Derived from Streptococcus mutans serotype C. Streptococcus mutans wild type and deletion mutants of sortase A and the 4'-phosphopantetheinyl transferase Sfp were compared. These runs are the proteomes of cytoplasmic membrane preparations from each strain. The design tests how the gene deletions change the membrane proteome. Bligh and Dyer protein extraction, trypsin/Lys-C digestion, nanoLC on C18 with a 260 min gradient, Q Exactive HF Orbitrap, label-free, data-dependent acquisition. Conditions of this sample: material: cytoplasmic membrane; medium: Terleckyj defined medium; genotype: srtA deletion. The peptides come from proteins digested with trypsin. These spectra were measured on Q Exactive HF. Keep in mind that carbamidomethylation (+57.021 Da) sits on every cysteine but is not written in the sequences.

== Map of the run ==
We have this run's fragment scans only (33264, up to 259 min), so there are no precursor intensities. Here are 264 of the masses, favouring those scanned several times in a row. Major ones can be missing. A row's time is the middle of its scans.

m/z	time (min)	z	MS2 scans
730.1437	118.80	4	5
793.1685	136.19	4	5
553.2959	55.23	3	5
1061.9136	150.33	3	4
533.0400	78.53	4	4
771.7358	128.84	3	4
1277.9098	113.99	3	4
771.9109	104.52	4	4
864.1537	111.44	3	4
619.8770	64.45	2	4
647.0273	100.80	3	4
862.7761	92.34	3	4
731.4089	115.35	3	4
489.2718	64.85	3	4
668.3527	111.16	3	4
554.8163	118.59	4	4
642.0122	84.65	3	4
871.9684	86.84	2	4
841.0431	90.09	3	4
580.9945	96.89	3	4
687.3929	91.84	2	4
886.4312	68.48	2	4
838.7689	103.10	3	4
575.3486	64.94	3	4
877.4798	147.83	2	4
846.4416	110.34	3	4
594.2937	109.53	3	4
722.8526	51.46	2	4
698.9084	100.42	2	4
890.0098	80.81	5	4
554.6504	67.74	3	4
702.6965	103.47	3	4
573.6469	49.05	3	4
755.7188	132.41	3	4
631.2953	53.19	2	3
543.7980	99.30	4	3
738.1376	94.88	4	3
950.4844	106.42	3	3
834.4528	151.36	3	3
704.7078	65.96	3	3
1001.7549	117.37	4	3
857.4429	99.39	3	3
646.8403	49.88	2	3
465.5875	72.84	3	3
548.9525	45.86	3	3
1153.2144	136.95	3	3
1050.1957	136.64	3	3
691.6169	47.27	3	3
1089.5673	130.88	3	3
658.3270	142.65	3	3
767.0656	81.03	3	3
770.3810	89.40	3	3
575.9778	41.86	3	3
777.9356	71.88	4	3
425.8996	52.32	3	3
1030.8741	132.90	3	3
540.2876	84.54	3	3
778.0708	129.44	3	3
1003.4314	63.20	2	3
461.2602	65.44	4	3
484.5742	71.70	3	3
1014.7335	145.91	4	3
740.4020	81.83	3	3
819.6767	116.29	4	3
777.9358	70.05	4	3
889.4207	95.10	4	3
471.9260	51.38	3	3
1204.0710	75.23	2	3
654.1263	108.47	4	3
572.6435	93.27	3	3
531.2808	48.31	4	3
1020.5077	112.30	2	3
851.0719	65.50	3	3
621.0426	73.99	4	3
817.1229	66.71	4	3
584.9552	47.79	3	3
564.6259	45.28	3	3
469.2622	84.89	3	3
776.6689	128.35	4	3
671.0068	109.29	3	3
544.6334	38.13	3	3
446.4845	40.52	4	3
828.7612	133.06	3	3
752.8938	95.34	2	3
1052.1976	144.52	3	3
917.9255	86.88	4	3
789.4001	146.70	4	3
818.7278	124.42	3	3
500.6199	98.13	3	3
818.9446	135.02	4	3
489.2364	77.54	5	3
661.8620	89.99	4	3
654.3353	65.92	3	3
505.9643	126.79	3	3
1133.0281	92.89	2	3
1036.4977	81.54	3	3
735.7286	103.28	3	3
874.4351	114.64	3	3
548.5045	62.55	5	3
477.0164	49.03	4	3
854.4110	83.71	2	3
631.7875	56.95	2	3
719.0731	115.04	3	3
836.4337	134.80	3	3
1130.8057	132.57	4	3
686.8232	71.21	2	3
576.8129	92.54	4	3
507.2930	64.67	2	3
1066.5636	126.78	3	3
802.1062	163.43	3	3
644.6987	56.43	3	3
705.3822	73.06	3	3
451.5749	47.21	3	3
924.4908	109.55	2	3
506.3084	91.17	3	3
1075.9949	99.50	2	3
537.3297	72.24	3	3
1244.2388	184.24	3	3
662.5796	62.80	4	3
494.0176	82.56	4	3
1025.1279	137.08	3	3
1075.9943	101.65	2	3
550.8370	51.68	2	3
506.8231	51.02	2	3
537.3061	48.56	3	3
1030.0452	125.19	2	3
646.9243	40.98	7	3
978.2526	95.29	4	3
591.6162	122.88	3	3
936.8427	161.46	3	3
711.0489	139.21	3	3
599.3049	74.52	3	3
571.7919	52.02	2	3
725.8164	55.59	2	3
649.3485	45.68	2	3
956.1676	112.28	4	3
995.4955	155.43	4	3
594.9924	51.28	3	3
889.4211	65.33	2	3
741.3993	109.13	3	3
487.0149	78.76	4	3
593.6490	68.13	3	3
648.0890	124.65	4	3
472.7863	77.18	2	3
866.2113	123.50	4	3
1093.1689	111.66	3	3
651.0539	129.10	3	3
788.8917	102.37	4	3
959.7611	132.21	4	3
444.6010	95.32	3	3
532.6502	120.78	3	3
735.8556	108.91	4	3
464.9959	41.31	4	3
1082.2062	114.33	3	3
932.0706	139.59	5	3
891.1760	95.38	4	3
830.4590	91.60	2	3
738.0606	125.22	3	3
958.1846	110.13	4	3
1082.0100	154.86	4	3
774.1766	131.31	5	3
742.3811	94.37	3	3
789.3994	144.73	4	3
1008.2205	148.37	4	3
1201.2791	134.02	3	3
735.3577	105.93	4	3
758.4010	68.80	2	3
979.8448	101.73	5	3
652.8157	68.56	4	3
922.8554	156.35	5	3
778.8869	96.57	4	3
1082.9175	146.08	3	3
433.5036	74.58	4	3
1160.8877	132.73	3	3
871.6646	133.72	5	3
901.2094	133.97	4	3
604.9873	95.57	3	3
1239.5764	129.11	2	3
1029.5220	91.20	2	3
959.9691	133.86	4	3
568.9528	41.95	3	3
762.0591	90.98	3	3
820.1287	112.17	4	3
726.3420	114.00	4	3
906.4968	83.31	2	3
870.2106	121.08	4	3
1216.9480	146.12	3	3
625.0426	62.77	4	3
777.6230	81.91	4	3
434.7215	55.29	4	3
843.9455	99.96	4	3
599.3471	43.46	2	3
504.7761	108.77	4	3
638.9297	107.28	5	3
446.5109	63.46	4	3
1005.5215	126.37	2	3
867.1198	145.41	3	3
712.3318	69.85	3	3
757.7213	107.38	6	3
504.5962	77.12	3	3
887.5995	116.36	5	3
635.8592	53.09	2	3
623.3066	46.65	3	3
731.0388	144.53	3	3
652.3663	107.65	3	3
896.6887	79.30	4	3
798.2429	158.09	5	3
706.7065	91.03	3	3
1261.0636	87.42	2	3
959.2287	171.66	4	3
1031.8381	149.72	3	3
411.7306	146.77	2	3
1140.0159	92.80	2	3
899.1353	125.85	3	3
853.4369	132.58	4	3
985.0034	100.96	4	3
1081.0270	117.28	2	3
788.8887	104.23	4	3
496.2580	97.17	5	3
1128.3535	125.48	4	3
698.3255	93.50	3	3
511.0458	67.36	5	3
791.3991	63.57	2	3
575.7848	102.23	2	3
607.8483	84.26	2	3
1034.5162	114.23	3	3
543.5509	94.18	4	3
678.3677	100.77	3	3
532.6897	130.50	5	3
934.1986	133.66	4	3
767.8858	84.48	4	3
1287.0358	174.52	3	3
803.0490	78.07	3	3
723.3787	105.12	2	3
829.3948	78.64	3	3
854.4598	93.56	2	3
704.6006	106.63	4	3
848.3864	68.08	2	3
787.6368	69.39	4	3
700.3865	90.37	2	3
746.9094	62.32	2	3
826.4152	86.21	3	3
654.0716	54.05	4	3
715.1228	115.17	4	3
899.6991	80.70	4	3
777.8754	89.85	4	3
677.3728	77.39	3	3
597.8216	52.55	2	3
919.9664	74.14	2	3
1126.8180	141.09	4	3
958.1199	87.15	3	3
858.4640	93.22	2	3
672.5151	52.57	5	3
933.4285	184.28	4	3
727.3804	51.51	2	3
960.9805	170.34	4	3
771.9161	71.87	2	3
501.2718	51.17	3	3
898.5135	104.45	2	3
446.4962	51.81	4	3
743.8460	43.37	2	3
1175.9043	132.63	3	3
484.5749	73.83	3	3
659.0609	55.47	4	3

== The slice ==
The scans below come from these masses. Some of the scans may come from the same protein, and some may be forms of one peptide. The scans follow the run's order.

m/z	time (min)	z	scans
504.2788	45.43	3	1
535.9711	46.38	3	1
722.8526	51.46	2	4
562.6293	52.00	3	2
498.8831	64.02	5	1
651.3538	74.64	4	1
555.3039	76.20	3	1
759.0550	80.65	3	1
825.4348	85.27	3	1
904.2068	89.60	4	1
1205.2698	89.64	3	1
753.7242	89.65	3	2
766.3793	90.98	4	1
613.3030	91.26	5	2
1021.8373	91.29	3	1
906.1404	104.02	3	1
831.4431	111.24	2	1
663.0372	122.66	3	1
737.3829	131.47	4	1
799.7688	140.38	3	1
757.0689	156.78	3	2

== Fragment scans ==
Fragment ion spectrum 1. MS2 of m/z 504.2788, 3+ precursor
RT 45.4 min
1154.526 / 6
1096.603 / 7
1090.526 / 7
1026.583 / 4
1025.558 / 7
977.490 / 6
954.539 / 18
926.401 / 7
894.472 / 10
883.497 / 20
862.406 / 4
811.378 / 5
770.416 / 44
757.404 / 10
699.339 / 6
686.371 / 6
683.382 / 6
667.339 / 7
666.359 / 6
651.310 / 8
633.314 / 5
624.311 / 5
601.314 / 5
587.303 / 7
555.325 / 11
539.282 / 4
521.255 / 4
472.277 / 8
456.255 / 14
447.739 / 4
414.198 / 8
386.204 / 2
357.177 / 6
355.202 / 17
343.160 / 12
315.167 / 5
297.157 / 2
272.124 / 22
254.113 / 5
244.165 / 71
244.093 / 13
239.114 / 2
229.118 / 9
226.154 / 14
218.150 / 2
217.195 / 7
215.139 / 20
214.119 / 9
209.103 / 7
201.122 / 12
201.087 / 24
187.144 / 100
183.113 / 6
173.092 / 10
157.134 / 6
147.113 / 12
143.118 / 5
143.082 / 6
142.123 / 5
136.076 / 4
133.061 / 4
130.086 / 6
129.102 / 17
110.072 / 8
Peptide call: TLAEAAAISQVTHAK
Probability: 0.99
Protein: Class III stress response-related ATP-dependent Clp protease, ATP-binding subunit (clpC, Q8DS14)
Explained peaks: 187.14 = a2 | 770.42 = y7 | 201.09 = internal AE | 272.12 = internal AEA | 215.14 = b2 | 883.50 = y8 | 954.54 = y9 | 129.10 = y1-H2O | 456.26 = y4 | 201.12 = y2-NH3 | 147.11 = y1 | 343.16 = internal AEAA | 555.33 = y5 | 173.09 = internal AE-CO | 214.12 = internal AAA | 110.07 = Imm-H | 209.10 = internal HA | 1096.60 = y11 | 130.09 = y1-NH3 | 666.36 = y6-NH3 | 143.08 = internal AA | 683.38 = y6 | 254.11 = internal AEA-H2O | 315.17 = internal SQV | 539.28 = b6-H2O | 239.11 = internal TH | 297.16 = internal SQV-H2O | 218.15 = y2
Apparently also in the isolation window: IDQLM[Oxidation]HAVDVEPK (3+, m/z 504.26): 229.12 = b2 | 244.17 = y2 | 357.18 = b3 | 472.28 = y4 | 587.30 = y5 | 686.37 = y6 | 757.40 = y7 | 894.47 = y8

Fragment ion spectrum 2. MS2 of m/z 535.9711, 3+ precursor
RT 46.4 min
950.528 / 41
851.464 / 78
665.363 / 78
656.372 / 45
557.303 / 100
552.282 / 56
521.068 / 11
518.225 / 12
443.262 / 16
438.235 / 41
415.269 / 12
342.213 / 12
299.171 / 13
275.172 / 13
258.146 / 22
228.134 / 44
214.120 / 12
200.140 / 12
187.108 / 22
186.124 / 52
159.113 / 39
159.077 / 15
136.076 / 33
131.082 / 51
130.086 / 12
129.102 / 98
Peptide call: NVKNTVVSVINYQK
Probability: 0.99
Protein: Serine protease HtrA (htrA, Q8DRQ6)
Explained peaks: 557.30 = b5 | 129.10 = y1-H2O | 851.46 = y7 | 665.36 = y5 | 552.28 = y4 | 186.12 = a2 | 656.37 = b6 | 228.13 = internal IN | 950.53 = y8 | 438.24 = y3 | 159.11 = internal VS-CO | 136.08 = Imm-Y | 187.11 = internal VS | 258.15 = y2-NH3 | 443.26 = internal VKNT | 275.17 = y2 | 130.09 = y1-NH3 | 200.14 = internal IN-CO | 342.21 = b3 | 214.12 = b2

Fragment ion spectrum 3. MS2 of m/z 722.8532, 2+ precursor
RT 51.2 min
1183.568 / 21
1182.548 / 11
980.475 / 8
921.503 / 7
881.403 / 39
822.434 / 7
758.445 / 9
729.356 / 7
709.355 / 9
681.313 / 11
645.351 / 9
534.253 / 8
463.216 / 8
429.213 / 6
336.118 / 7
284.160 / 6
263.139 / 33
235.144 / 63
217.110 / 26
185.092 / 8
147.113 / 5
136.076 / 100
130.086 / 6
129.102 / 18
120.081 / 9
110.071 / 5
Peptide call: YVTTVAEFANSDK
Probability: 0.99
Protein: Serine protease HtrA (htrA, Q8DRQ6)
Explained peaks: 136.08 = Imm-Y | 235.14 = a2 | 881.40 = y8 | 263.14 = b2 | 1183.57 = b11 | 129.10 = y1-H2O | 681.31 = y6 | 1182.55 = y11 | 120.08 = Imm-F | 980.48 = y9 | 463.22 = y4 | 534.25 = y5 | 130.09 = y1-NH3 | 147.11 = y1

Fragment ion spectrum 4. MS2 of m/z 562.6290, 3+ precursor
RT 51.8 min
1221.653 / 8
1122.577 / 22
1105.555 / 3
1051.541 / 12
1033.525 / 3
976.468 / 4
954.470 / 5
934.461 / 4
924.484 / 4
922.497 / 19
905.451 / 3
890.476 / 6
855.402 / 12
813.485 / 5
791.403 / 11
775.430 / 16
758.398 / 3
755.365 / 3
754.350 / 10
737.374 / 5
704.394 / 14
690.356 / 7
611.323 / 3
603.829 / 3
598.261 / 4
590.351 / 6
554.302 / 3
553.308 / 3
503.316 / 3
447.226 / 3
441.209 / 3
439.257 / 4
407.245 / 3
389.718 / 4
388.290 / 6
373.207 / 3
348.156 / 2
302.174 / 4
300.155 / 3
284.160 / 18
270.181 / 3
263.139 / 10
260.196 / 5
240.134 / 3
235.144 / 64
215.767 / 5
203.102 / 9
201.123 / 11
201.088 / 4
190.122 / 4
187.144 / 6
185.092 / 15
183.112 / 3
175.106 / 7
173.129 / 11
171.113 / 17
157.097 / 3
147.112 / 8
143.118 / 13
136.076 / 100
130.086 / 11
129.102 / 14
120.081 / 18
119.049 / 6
Compared with scan 3, the neutral mass is about 241.17 Da heavier. The peaks in common include that scan's b2 and y1. Shifted by that mass: that scan's y4 to 704.39 (y6 here), y5 to 775.43 (y7 here), y6 to 922.50 (y8 here), y8 to 1122.58 (y10 here), y9 to 1221.65 (y11 here).
Peptide call: YVTTVAEFANSDKIK
Probability: 0.99
Protein: Serine protease HtrA (htrA, Q8DRQ6)
Explained peaks: 136.08 = Imm-Y | 235.14 = a2 | 1122.58 = y10 | 922.50 = y8 | 120.08 = Imm-F | 171.11 = internal VA | 775.43 = y7 | 185.09 = internal TT-H2O | 129.10 = y1-H2O | 704.39 = y6 | 143.12 = internal VA-CO | 1051.54 = y9 | 173.13 = internal VT-CO | 130.09 = y1-NH3 | 201.12 = internal VT | 263.14 = b2 | 203.10 = internal TT | 147.11 = y1 | 1221.65 = y11 | 175.11 = internal TT-CO | 388.29 = y3 | 590.35 = y5 | 260.20 = y2 | 201.09 = internal AE | 183.11 = internal VT-H2O | 758.40 = y7-NH3 | 447.23 = b4-H2O | 1105.56 = y10-NH3 | 611.32 = y11(2+) | 503.32 = y4 | 300.16 = internal VAE | 1033.53 = y9-H2O | 373.21 = internal TTVA | 348.16 = internal AEF

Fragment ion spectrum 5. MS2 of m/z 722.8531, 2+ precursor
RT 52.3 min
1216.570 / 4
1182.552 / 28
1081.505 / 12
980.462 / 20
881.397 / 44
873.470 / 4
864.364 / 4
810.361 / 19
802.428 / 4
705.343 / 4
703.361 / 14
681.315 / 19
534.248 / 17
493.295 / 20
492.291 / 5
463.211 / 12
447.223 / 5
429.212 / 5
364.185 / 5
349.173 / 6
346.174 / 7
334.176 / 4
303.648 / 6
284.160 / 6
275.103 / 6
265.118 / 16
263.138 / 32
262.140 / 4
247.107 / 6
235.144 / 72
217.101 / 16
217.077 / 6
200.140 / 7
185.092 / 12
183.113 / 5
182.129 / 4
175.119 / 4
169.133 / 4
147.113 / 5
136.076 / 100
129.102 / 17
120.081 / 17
Same precursor as scan 3. The peaks in common include scan 3's b2, y1, y4, y5, y6, y8, y9 and y11.
Peptide call: YVTTVAEFANSDK
Probability: 0.99
Protein: Serine protease HtrA (htrA, Q8DRQ6)
Explained peaks: 136.08 = Imm-Y | 235.14 = a2 | 881.40 = y8 | 263.14 = b2 | 1182.55 = y11 | 980.46 = y9 | 810.36 = y7 | 681.32 = y6 | 534.25 = y5 | 129.10 = y1-H2O | 120.08 = Imm-F | 463.21 = y4 | 1081.51 = y10 | 346.17 = b3-H2O | 349.17 = y3 | 364.19 = b3 | 447.22 = b4-H2O | 147.11 = y1 | 864.36 = y8-NH3 | 262.14 = y2

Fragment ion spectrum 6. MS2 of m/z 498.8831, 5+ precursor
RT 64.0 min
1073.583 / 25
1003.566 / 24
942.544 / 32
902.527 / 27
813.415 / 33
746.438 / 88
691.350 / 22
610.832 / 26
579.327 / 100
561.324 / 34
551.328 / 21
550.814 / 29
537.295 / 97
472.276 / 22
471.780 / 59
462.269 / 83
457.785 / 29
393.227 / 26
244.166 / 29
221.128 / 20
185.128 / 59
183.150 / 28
Peptide call: VGKRPIGSFMFLGPTGVGKTELAK
Probability: 0.90
Protein: Class III stress response-related ATP-dependent Clp protease, ATP-binding subunit (clpC, Q8DS14)
Explained peaks: 579.33 = y12(2+) | 537.30 = b10(2+) | 746.44 = y7 | 471.78 = b9(2+) | 185.13 = internal LA | 561.32 = y5 | 942.54 = b9 | 550.81 = y11(2+) | 902.53 = y9 | 610.83 = b11(2+) | 1073.58 = b10 | 1003.57 = y10 | 472.28 = internal KTEL

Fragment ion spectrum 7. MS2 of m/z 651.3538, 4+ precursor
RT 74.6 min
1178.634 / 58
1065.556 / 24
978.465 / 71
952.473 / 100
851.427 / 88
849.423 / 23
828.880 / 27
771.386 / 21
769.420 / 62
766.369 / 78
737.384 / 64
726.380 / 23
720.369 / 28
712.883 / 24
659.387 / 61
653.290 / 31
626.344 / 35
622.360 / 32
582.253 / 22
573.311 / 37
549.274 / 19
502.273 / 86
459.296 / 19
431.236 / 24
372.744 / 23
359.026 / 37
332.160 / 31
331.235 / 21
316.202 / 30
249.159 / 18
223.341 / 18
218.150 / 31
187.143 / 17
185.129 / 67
Peptide call: KKAPAYLTDLDHALITNDYQLAK
Probability: 0.90
Protein: Class III stress response-related ATP-dependent Clp protease, ATP-binding subunit (clpC, Q8DS14)
Explained peaks: 952.47 = y8 | 851.43 = y7 | 185.13 = internal AL | 737.38 = y6 | 769.42 = b14(2+) | 659.39 = b6 | 1178.63 = y10 | 622.36 = y5 | 218.15 = y2 | 332.16 = internal PAY | 1065.56 = y9 | 712.88 = b13(2+) | 331.24 = y3 | 459.30 = y4

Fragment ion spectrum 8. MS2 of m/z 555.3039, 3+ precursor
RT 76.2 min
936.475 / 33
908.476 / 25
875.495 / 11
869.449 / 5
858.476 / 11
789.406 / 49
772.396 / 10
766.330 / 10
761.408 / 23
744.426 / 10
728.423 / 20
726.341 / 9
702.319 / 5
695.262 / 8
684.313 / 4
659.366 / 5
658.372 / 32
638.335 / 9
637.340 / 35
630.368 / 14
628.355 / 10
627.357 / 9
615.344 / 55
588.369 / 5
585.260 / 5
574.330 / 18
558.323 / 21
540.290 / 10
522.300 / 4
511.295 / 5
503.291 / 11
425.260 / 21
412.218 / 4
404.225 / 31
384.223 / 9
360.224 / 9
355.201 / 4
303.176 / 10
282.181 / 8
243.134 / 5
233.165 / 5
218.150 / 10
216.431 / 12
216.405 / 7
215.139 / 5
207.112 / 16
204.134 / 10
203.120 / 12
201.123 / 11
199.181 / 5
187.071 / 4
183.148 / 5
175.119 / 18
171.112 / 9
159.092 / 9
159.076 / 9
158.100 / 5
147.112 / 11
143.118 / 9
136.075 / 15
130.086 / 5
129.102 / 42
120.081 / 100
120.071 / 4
Peptide call: RPIGSFMFLGPTGVGK
Probability: 0.99
Protein: Class III stress response-related ATP-dependent Clp protease, ATP-binding subunit (clpC, Q8DS14)
Explained peaks: 120.08 = Imm-F | 615.34 = y7 | 789.41 = b7 | 129.10 = y1-H2O | 936.48 = b8 | 658.37 = b6 | 908.48 = a8 | 761.41 = a7 | 558.32 = y6 | 728.42 = y8 | 175.12 = b3-H2O(2+) | 630.37 = a6 | 875.50 = y9 | 858.48 = y9-NH3 | 147.11 = y1 | 204.13 = y2 | 159.08 = internal TG | 143.12 = internal IG-CO | 360.22 = y4 | 171.11 = internal IG | 130.09 = y1-NH3 | 511.30 = b5 | 412.22 = internal PTGVG
Apparently also in the isolation window: NSKGEWFLFDHNGIAVTGAR (4+, m/z 555.53): 303.18 = y3 | 404.23 = y4 | 503.29 = y5 | 574.33 = y6 | 702.32 = b6

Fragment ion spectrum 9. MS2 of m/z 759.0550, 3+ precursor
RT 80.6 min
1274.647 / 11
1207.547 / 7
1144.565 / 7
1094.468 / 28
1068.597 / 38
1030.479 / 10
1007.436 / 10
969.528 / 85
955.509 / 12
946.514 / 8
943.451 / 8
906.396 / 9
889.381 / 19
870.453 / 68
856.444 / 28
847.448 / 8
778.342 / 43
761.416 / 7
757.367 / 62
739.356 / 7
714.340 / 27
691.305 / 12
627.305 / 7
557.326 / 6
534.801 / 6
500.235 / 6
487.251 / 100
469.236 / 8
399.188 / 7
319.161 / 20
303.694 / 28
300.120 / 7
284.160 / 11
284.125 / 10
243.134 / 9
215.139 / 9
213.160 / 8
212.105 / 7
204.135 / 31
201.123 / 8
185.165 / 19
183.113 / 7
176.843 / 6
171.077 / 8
Peptide call: IPSDVTSGIVVLSTQSGM[Oxidation]PADGK
Probability: 0.98
Protein: Serine protease HtrA (htrA, Q8DRQ6)
Explained peaks: 487.25 = y5 | 969.53 = b10 | 870.45 = b9 | 757.37 = b8 | 778.34 = y8 | 1068.60 = b11 | 204.14 = y2 | 1094.47 = y11 | 714.34 = y8-CH4SO | 319.16 = y3 | 185.17 = internal IV-CO | 889.38 = y9-NH3 | 691.31 = y7 | 284.13 = internal PAD | 1030.48 = y11-CH4SO | 1007.44 = y10 | 906.40 = y9 | 943.45 = y10-CH4SO | 469.24 = y5-H2O | 213.16 = internal IV | 201.12 = internal VT | 300.12 = internal PSD | 399.19 = internal PSDV | 1207.55 = y12 | 183.11 = internal VT-H2O | 627.31 = y7-CH4SO | 739.36 = b8-H2O | 500.24 = internal PSDVT

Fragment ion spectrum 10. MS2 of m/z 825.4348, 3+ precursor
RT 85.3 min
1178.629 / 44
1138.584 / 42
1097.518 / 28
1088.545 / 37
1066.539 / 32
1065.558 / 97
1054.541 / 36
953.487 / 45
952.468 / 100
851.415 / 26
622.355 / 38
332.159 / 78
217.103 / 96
Against scan 7, the neutral mass is about 128.10 Da lighter. Recurring here: that scan's y5, y7, y8, y9 and y10.
Peptide call: KAPAYLTDLDHALITNDYQLAK
Probability: 0.90
Protein: Class III stress response-related ATP-dependent Clp protease, ATP-binding subunit (clpC, Q8DS14)
Explained peaks: 952.47 = y8 | 1065.56 = y9 | 332.16 = internal PAY | 1178.63 = y10 | 622.36 = y5 | 1088.55 = b10 | 851.42 = y7

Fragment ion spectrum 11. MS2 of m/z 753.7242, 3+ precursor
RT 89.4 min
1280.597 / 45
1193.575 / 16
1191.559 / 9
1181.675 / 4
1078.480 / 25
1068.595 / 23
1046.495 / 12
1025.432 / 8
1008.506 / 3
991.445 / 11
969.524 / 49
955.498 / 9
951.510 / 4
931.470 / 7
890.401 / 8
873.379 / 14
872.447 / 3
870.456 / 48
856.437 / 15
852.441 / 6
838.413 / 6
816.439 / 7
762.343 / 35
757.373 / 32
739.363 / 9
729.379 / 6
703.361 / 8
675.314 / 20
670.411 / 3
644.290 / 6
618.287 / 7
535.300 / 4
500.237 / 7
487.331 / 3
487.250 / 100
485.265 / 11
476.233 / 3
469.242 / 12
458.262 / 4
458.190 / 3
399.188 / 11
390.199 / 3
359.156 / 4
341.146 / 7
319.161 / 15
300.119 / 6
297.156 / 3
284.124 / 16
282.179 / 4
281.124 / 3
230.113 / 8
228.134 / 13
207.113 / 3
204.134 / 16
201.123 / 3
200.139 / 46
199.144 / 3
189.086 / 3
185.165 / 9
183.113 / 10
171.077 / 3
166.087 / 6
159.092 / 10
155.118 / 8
Against scan 9, the neutral mass is about 15.99 Da lighter. Shared peaks include scan 9's b8, b9, b10, b11, y2, y3 and y5. Shifted by that mass: that scan's y7 to 675.31, y8 to 762.34, y9 to 890.40, y10 to 991.45, y11 to 1078.48.
Peptide call: IPSDVTSGIVVLSTQSGMPADGK
Probability: 0.95
Protein: Serine protease HtrA (htrA, Q8DRQ6)
Explained peaks: 487.25 = y5 | 969.52 = b10 | 870.46 = b9 | 762.34 = y8 | 757.37 = b8 | 1078.48 = y11 | 1068.60 = b11 | 675.31 = y7 | 284.12 = internal PAD | 204.13 = y2 | 319.16 = y3 | 873.38 = y9-NH3 | 469.24 = y5-H2O | 991.45 = y10 | 399.19 = internal PSDV | 183.11 = internal VT-H2O | 1191.56 = y12 | 739.36 = b8-H2O | 230.11 = internal TQ | 890.40 = y9 | 341.15 = internal PADG | 500.24 = internal PSDVT | 618.29 = y6 | 729.38 = a8 | 852.44 = b9-H2O | 300.12 = internal PSD | 1181.68 = b12 | 951.51 = b10-H2O | 201.12 = internal VT | 199.14 = internal VV | 390.20 = y4 | 171.08 = internal TS-H2O | 189.09 = internal TS

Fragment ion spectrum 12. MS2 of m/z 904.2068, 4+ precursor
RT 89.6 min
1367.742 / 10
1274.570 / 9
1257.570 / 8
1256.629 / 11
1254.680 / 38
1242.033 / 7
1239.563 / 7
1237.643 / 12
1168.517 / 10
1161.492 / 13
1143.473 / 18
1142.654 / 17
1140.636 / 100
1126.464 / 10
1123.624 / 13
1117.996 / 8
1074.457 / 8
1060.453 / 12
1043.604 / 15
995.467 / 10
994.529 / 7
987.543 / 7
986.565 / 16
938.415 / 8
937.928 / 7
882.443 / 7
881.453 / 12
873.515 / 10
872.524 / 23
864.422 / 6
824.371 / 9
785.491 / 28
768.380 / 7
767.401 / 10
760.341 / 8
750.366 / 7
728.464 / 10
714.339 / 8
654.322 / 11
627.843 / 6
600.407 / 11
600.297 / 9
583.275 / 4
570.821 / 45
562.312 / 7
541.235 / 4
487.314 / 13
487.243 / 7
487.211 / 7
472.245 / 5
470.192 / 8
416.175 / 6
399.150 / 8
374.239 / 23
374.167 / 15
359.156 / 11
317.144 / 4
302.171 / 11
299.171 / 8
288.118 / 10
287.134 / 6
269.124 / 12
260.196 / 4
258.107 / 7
Peptide call: TVTSQNENGETISTNAIQTDAAINPGNSGGALINIK
Probability: 0.90
Protein: Serine protease HtrA (htrA, Q8DRQ6)
Explained peaks: 1140.64 = y12 | 570.82 = y12(2+) | 1254.68 = y13 | 785.49 = y8 | 374.24 = y3 | 872.52 = y9 | 1143.47 = b11-H2O | 986.57 = y10 | 374.17 = internal STNA | 1123.62 = y12-NH3 | 1161.49 = b11 | 1237.64 = y13-NH3 | 269.12 = internal NPG | 1060.45 = b10 | 359.16 = internal TDAA | 600.41 = y5 | 302.17 = b3 | 1367.74 = y14 | 288.12 = internal GET | 728.46 = y7 | 1274.57 = b12 | 299.17 = internal NAI | 1257.57 = b12-NH3 | 760.34 = b7 | 258.11 = internal DAA | 562.31 = y12-NH3(2+) | 627.84 = y13(2+) | 416.18 = internal QTDA | 287.13 = internal TNA | 317.14 = internal TSQ | 260.20 = y2

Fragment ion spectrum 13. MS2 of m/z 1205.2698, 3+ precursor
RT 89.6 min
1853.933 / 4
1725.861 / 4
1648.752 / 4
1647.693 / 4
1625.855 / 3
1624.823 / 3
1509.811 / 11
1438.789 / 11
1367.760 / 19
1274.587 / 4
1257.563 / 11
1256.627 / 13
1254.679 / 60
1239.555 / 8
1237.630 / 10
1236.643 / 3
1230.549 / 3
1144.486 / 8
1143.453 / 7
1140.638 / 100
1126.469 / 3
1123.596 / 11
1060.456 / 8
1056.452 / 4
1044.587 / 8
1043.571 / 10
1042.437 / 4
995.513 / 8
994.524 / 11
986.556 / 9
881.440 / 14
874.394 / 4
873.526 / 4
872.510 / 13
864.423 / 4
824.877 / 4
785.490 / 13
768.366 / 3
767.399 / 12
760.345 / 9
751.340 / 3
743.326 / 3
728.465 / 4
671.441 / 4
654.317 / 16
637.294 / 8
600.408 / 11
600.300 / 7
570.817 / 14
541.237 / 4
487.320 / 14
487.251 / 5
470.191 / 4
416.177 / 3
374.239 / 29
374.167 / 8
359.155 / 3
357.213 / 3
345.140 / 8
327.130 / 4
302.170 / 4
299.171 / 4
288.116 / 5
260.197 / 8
Same neutral mass as scan 12, in a different charge state and at about the same time. Shared peaks include that scan's y7, y8, y9, y10, y12, y12(2+), y13 and y14.
Peptide call: TVTSQNENGETISTNAIQTDAAINPGNSGGALINIK
Probability: 0.99
Protein: Serine protease HtrA (htrA, Q8DRQ6)
Explained peaks: 1140.64 = y12 | 1254.68 = y13 | 374.24 = y3 | 1367.76 = y14 | 487.32 = y4 | 570.82 = y12(2+) | 785.49 = y8 | 872.51 = y9 | 1438.79 = y15 | 1509.81 = y16 | 1257.56 = b12-NH3 | 1123.60 = y12-NH3 | 600.41 = y5 | 1043.57 = y11 | 1237.63 = y13-NH3 | 760.35 = b7 | 986.56 = y10 | 345.14 = internal QTD | 260.20 = y2 | 374.17 = internal STNA | 1144.49 = b11-NH3 | 1060.46 = b10 | 288.12 = internal GET | 1042.44 = b10-H2O | 1274.59 = b12 | 299.17 = internal NAI | 327.13 = internal QTD-H2O | 671.44 = y6 | 874.39 = b8 | 728.47 = y7 | 302.17 = b3 | 357.21 = y3-NH3 | 416.18 = internal QTDA | 743.33 = b7-NH3 | 359.16 = internal TDAA

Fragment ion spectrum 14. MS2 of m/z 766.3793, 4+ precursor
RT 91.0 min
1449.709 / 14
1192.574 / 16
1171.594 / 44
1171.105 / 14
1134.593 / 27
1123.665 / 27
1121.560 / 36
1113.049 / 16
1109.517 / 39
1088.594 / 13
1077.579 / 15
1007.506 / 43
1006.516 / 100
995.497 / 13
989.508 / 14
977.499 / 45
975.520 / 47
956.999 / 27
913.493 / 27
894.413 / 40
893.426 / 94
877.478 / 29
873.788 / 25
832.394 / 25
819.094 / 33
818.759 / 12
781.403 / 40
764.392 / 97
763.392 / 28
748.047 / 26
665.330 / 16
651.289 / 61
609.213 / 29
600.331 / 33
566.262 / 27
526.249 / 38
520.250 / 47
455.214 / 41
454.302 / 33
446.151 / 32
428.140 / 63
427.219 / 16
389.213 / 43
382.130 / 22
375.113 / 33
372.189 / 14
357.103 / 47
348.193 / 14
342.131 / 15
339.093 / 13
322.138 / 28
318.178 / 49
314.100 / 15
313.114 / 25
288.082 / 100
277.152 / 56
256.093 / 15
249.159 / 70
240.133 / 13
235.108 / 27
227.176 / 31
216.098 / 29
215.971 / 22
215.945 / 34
Peptide call: DGDSAYLVTNNHVVKDAEKLEIMMANGK
Probability: 0.99
Protein: Serine protease HtrA (htrA, Q8DRQ6)
Explained peaks: 1006.52 = y9 | 288.08 = b3 | 764.39 = y7 | 893.43 = y8 | 249.16 = internal YL-CO | 428.14 = b5-H2O | 651.29 = y6 | 277.15 = internal YL | 318.18 = y3 | 520.25 = y5 | 357.10 = b4-H2O | 389.21 = y4 | 1121.56 = y20(2+) | 819.09 = y22(3+) isotope | 375.11 = b4 | 446.15 = b5 | 216.10 = internal TN | 609.21 = b6 | 322.14 = internal SAY | 235.11 = internal AY | 957.00 = y17(2+) | 1134.59 = y10 | 748.05 = y20(3+) | 1113.05 = y20-NH3(2+) | 372.19 = y4-NH3 | 1171.11 = y21(2+) | 348.19 = internal AYL | 1449.71 = y13 | 818.76 = y22(3+)

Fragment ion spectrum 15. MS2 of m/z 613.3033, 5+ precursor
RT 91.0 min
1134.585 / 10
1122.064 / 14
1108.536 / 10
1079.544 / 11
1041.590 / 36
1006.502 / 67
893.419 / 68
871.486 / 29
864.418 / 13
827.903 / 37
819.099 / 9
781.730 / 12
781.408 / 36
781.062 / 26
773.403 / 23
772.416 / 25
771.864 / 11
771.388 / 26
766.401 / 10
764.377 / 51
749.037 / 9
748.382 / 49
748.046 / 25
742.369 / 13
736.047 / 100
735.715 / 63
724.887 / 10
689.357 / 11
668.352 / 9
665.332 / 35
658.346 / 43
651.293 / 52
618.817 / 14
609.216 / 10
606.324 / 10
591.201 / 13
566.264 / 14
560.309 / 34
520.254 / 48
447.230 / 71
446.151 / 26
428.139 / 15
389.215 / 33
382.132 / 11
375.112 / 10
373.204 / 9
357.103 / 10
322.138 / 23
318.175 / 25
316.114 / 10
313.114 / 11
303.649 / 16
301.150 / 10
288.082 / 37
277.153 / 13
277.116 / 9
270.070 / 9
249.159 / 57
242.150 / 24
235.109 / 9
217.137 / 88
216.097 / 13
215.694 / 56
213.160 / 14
The same neutral mass as scan 14, in a different charge state and at about the same time. The peaks in common include scan 14's y4, y5, y6, y7, y8, y9, y10 and y20(3+).
Peptide call: DGDSAYLVTNNHVVKDAEKLEIMMANGK
Probability: 0.99
Protein: Serine protease HtrA (htrA, Q8DRQ6)
Explained peaks: 893.42 = y8 | 1006.50 = y9 | 651.29 = y6 | 764.38 = y7 | 748.38 = y20(3+) isotope | 520.25 = y5 | 288.08 = b3 | 389.22 = y4 | 446.15 = b5 | 781.06 = y21(3+) | 318.18 = y3 | 748.05 = y20(3+) | 322.14 = internal SAY | 428.14 = b5-H2O | 591.20 = b6-H2O | 357.10 = b4-H2O | 316.11 = internal DAE | 609.22 = b6 | 1134.59 = y10 | 301.15 = y3-NH3 | 375.11 = b4 | 270.07 = b3-H2O

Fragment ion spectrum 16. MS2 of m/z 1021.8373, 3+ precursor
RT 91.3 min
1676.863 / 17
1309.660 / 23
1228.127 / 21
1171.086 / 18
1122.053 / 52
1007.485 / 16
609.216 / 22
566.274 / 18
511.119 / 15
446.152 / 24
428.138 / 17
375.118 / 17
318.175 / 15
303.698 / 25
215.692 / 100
Peptide call: DGDSAYLVTNNHVVKDAEKLEIMMAN[Deamidated]GK
Probability: 0.35
Other contenders: DGDSAYLVTNN[Deamidated]HVVKDAEKLEIMMANGK (confidence 0.10); DGDSAYLVTN[Deamidated]NHVVKDAEKLEIMMANGK (confidence 0.10); DGDSAYLVTNNHVVKDAEKLEIMMANGK with an M+1 precursor (confidence 0.05)
Protein: Serine protease HtrA (htrA, Q8DRQ6), if the peptide is right
Explained peaks for the leading candidate: 1122.05 = y20(2+) | 446.15 = b5 | 1309.66 = y23(2+) | 609.22 = b6 | 1228.13 = y22(2+) | 428.14 = b5-H2O | 375.12 = b4 | 1007.49 = y9

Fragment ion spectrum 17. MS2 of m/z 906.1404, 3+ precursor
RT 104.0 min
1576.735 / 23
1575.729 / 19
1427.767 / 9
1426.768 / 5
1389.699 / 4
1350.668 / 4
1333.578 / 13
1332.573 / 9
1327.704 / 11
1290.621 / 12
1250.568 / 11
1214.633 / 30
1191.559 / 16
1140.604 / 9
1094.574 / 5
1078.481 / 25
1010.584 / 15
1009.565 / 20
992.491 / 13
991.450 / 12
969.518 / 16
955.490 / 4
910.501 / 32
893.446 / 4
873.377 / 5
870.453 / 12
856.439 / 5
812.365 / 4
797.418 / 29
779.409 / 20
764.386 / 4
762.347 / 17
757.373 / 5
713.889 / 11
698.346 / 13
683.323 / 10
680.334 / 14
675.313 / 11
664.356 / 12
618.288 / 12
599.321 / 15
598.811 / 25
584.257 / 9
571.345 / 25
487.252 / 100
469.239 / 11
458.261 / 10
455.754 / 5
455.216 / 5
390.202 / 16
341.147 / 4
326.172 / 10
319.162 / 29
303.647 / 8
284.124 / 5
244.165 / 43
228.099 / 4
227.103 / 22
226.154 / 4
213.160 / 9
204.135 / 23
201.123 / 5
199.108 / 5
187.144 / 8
Relative to scan 11, the neutral mass is about 457.25 Da heavier. Recurring here: that scan's y4, y5, y6, y7, y8, y10, y11 and y12. Moved by the same mass: scan 11's b8 to 1214.63 (b12 here), b9 to 1327.70 (b13 here), b10 to 1426.77 (b14 here).
Peptide call: DTLKIPSDVTSGIVVLSTQSGMPADGK
Probability: 0.99
Protein: Serine protease HtrA (htrA, Q8DRQ6)
Explained peaks: 487.25 = y5 | 1214.63 = b12 | 319.16 = y3 | 571.35 = b5 | 1078.48 = y11 | 598.81 = b12-H2O(2+) | 204.14 = y2 | 762.35 = y8 | 1191.56 = y12 | 390.20 = y4 | 969.52 = b9 | 618.29 = y6 | 991.45 = y10 | 870.45 = b8 | 664.36 = b13(2+) | 1290.62 = y13 | 469.24 = y5-H2O | 1327.70 = b13 | 675.31 = y7 | 713.89 = b14(2+) | 458.26 = b4 | 213.16 = internal IV | 873.38 = y9-NH3 | 284.12 = internal PAD | 201.12 = internal VT | 1426.77 = b14 | 341.15 = internal PADG | 1389.70 = y14

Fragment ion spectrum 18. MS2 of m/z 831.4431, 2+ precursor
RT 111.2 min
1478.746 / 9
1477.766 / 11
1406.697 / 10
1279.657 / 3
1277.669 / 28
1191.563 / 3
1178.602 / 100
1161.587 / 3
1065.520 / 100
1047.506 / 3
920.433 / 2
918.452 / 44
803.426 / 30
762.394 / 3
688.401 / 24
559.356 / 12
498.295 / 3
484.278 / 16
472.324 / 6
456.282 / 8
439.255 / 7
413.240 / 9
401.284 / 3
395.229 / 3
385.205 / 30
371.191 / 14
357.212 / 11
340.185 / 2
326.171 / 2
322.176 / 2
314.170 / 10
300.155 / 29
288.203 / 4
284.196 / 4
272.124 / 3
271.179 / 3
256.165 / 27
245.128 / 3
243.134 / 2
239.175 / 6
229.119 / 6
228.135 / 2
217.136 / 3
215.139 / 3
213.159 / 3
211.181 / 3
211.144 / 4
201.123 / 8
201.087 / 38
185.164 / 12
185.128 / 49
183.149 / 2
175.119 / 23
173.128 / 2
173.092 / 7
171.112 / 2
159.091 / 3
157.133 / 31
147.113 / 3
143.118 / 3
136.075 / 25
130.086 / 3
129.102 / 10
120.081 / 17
Peptide call: ALAEVLFDDESALIR
Probability: 0.99
Protein: Class III stress response-related ATP-dependent Clp protease, ATP-binding subunit (clpC, Q8DS14)
Explained peaks: 1065.52 = y9 | 1178.60 = y10 | 185.13 = b2 | 918.45 = y8 | 201.09 = internal AE | 157.13 = a2 | 803.43 = y7 | 385.21 = b4 | 300.16 = internal AEV | 1277.67 = y11 | 256.17 = b3 | 688.40 = y6 | 175.12 = y1 | 120.08 = Imm-F | 484.28 = b5 | 559.36 = y5 | 185.16 = internal VL-CO | 1477.77 = y13 | 357.21 = a4 | 314.17 = internal LAE | 413.24 = internal LAEV | 201.12 = internal EV-CO | 456.28 = a5 | 173.09 = internal AE-CO | 472.32 = y4 | 229.12 = internal EV | 288.20 = y2 | 401.28 = y3 | 213.16 = internal VL | 1161.59 = y10-NH3 | 271.18 = y2-NH3 | 1047.51 = y9-H2O

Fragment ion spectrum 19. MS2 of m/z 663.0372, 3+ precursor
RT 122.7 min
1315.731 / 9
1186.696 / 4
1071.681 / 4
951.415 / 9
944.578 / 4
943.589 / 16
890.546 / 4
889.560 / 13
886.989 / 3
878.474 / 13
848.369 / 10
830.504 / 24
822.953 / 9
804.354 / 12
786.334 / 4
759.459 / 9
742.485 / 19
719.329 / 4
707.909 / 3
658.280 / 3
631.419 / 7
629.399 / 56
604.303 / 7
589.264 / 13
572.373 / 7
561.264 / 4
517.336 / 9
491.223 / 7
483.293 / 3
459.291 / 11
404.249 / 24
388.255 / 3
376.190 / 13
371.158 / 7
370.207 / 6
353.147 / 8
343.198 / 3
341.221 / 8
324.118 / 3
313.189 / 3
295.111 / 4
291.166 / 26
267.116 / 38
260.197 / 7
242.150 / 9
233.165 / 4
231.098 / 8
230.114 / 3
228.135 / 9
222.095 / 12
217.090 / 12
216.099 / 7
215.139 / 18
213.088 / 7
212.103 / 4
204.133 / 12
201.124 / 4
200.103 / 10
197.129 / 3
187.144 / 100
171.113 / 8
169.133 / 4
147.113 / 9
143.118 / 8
Peptide call: TLQTEVEDKLAELILSGK
Probability: 0.99
Protein: Class III stress response-related ATP-dependent Clp protease, ATP-binding subunit (clpC, Q8DS14)
Explained peaks: 187.14 = a2 | 291.17 = y3 | 830.50 = y8 | 404.25 = y4 | 215.14 = b2 | 943.59 = y9 | 878.47 = y16-NH3(2+) | 204.13 = y2 | 517.34 = y5 | 759.46 = y7 | 822.95 = y15(2+) | 242.15 = internal LQ | 1315.73 = y12 | 147.11 = y1 | 231.10 = internal TE | 213.09 = internal TE-H2O | 201.12 = internal LS | 212.10 = internal QT-H2O | 1186.70 = y11 | 1071.68 = y10 | 707.91 = y13(2+) | 886.99 = y16(2+) | 230.11 = internal QT | 343.20 = b3 | 197.13 = b2-H2O

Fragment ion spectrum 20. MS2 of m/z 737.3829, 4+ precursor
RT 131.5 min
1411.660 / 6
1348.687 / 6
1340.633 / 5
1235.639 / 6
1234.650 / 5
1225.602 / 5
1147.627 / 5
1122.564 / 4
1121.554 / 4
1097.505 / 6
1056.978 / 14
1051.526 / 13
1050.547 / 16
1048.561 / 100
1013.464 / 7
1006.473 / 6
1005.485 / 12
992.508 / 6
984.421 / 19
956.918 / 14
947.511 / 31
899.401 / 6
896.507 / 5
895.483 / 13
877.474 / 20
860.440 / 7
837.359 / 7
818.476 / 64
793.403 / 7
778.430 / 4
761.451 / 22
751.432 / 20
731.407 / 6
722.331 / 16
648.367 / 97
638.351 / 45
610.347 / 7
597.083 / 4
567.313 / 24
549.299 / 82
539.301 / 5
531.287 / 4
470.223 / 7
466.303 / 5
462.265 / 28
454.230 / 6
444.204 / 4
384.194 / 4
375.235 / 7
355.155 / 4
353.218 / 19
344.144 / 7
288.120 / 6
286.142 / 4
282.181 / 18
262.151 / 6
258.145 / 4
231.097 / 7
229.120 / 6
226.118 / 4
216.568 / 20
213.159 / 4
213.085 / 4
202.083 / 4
Peptide call: VGEPAIAIGSPLGSDYANSVTEGIVSSLSR
Probability: 0.99
Protein: Serine protease HtrA (htrA, Q8DRQ6)
Explained peaks: 1048.56 = y10 | 648.37 = y6 | 549.30 = y5 | 818.48 = y8 | 638.35 = b7 | 947.51 = y9 | 462.27 = y4 | 567.31 = b6 | 761.45 = y7 | 751.43 = b8 | 877.47 = b10-H2O | 353.22 = internal PAIA | 282.18 = internal PAI | 895.48 = b10 | 375.24 = y3 | 470.22 = internal PLGSD | 231.10 = internal TE | 288.12 = internal TEG | 1348.69 = y13 | 454.23 = b5 | 262.15 = y2 | 1234.65 = y12 | 1147.63 = y11 | 466.30 = internal PAIAI | 258.15 = a3 | 531.29 = y5-H2O | 202.08 = internal NS | 213.09 = internal TE-H2O | 213.16 = internal IV | 286.14 = b3

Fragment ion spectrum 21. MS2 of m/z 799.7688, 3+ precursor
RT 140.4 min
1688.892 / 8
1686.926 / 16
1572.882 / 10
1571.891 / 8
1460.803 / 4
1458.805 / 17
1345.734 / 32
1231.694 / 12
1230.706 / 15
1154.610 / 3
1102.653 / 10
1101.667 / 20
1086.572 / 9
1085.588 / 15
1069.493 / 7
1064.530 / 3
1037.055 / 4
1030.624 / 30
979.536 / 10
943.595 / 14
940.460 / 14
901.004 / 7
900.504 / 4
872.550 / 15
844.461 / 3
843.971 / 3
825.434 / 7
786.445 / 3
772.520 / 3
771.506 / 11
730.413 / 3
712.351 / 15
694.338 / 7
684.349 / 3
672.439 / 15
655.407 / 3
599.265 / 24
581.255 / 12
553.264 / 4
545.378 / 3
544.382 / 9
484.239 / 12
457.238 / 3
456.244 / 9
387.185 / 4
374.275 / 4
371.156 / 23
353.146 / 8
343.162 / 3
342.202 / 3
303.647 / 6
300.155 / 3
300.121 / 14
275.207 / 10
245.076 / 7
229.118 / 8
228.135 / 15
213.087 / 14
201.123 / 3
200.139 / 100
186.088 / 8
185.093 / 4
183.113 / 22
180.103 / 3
Peptide call: NLPDSAIDLLDEASATVQGLVKK
Probability: 0.99
Protein: Class III stress response-related ATP-dependent Clp protease, ATP-binding subunit (clpC, Q8DS14)
Explained peaks: 200.14 = a2 | 1345.73 = y13 | 1030.62 = y10 | 599.27 = internal PDSAID | 371.16 = internal PDSA | 183.11 = internal TV-H2O | 1101.67 = y11 | 1458.81 = y14 | 1686.93 = y16 | 872.55 = y8 | 1085.59 = y21(2+) | 1230.71 = y12 | 672.44 = y6 | 228.14 = b2 | 300.12 = internal PDS | 213.09 = internal PD | 943.60 = y9 | 484.24 = internal PDSAI | 581.26 = b6-NH3 | 771.51 = y7 | 979.54 = y19(2+) | 1572.88 = y15 isotope | 275.21 = y2 | 544.38 = y5 | 1571.89 = y15 | 229.12 = internal ID | 186.09 = internal QG | 901.00 = y17(2+) isotope | 694.34 = b7-NH3 | 245.08 = internal DE | 1037.06 = y20(2+) | 185.09 = internal PD-CO | 900.50 = y17(2+) | 387.19 = internal DSAI | 374.28 = y3 | 342.20 = internal IDL | 201.12 = internal TV | 843.97 = y16(2+) | 300.16 = internal AID | 786.45 = y15(2+) | 655.41 = y6-NH3

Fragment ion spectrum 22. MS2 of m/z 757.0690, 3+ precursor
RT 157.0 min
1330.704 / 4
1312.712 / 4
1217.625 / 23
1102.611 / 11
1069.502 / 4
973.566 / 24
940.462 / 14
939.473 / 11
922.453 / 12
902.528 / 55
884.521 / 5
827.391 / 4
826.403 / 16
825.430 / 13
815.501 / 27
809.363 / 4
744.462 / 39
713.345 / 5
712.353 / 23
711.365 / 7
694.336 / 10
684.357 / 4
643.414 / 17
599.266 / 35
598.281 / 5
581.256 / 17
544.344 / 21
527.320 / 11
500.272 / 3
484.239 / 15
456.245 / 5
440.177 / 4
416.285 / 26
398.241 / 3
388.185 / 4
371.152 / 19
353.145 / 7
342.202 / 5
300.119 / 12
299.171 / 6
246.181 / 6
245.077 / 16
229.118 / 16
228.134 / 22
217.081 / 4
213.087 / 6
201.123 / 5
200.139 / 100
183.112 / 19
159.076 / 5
Relative to scan 21, the neutral mass is about 128.10 Da lighter. The peaks in common include that scan's b2. Moved by the same mass: that scan's y3 to 246.18 (y2 here), y5 to 416.29 (y4 here), y6 to 544.34 (y5 here), y7 to 643.41 (y6 here), y8 to 744.46 (y7 here).
Peptide call: NLPDSAIDLLDEASATVQGLVK
Probability: 0.99
Protein: Class III stress response-related ATP-dependent Clp protease, ATP-binding subunit (clpC, Q8DS14)
Explained peaks: 200.14 = a2 | 902.53 = y9 | 744.46 = y7 | 599.27 = internal PDSAID | 815.50 = y8 | 416.29 = y4 | 973.57 = y10 | 1217.63 = y12 | 228.13 = b2 | 544.34 = y5 | 183.11 = internal TV-H2O | 581.26 = b6-NH3 | 643.41 = y6 | 229.12 = internal ID | 245.08 = internal DE | 826.40 = b8 | 484.24 = internal PDSAI | 922.45 = b9-NH3 | 300.12 = internal PDS | 939.47 = b9 | 1102.61 = y11 | 527.32 = y5-NH3 | 694.34 = b7-NH3 | 711.37 = b7 | 246.18 = y2 | 213.09 = internal PD | 299.17 = internal QGL | 201.12 = internal TV | 342.20 = internal IDL | 598.28 = b6 | 884.52 = y9-H2O | 159.08 = internal SA | 1330.70 = y13 | 1312.71 = y13-H2O | 217.08 = internal DE-CO | 809.36 = b8-NH3 | 398.24 = internal VQGL

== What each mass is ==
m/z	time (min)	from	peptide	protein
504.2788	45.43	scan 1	TLAEAAAISQVTHAK	clpC
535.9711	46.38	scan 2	NVKNTVVSVINYQK	htrA
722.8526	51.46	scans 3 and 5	YVTTVAEFANSDK	htrA
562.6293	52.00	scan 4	YVTTVAEFANSDKIK	htrA
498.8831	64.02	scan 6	VGKRPIGSFMFLGPTGVGKTELAK	clpC
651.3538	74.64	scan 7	KKAPAYLTDLDHALITNDYQLAK	clpC
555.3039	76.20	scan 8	RPIGSFMFLGPTGVGK	clpC
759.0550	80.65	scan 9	IPSDVTSGIVVLSTQSGM[Oxidation]PADGK	htrA
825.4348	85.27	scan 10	KAPAYLTDLDHALITNDYQLAK	clpC
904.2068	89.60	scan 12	TVTSQNENGETISTNAIQTDAAINPGNSGGALINIK	htrA
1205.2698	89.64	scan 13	TVTSQNENGETISTNAIQTDAAINPGNSGGALINIK	htrA
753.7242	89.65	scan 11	IPSDVTSGIVVLSTQSGMPADGK	htrA
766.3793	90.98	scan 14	DGDSAYLVTNNHVVKDAEKLEIMMANGK	htrA
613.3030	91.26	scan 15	DGDSAYLVTNNHVVKDAEKLEIMMANGK	htrA
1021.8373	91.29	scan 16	DGDSAYLVTNNHVVKDAEKLEIMMAN[Deamidated]GK (only a guess)	htrA, if the peptide is right
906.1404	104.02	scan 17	DTLKIPSDVTSGIVVLSTQSGMPADGK	htrA
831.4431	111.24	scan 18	ALAEVLFDDESALIR	clpC
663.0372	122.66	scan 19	TLQTEVEDKLAELILSGK	clpC
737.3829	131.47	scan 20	VGEPAIAIGSPLGSDYANSVTEGIVSSLSR	htrA
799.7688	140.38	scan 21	NLPDSAIDLLDEASATVQGLVKK	clpC
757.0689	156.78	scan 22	NLPDSAIDLLDEASATVQGLVK	clpC

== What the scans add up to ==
- Scans 1, 6, 7, 8, 10, 18, 19, 21 and 22: 9 peptides of Class III stress response-related ATP-dependent Clp protease, ATP-binding subunit (clpC, Q8DS14). These scans cover residues 91-105, 417-461, 540-578 and 775-792 of its 813 residues.
- Scans 2, 3, 4, 5, 9, 11, 12, 13, 14, 15, 17 and 20: 8 peptides of Serine protease HtrA (htrA, Q8DRQ6). These scans cover residues 67-80, 116-143, 167-247 and 316-342 of its 402 residues. Scan 16 may belong here too.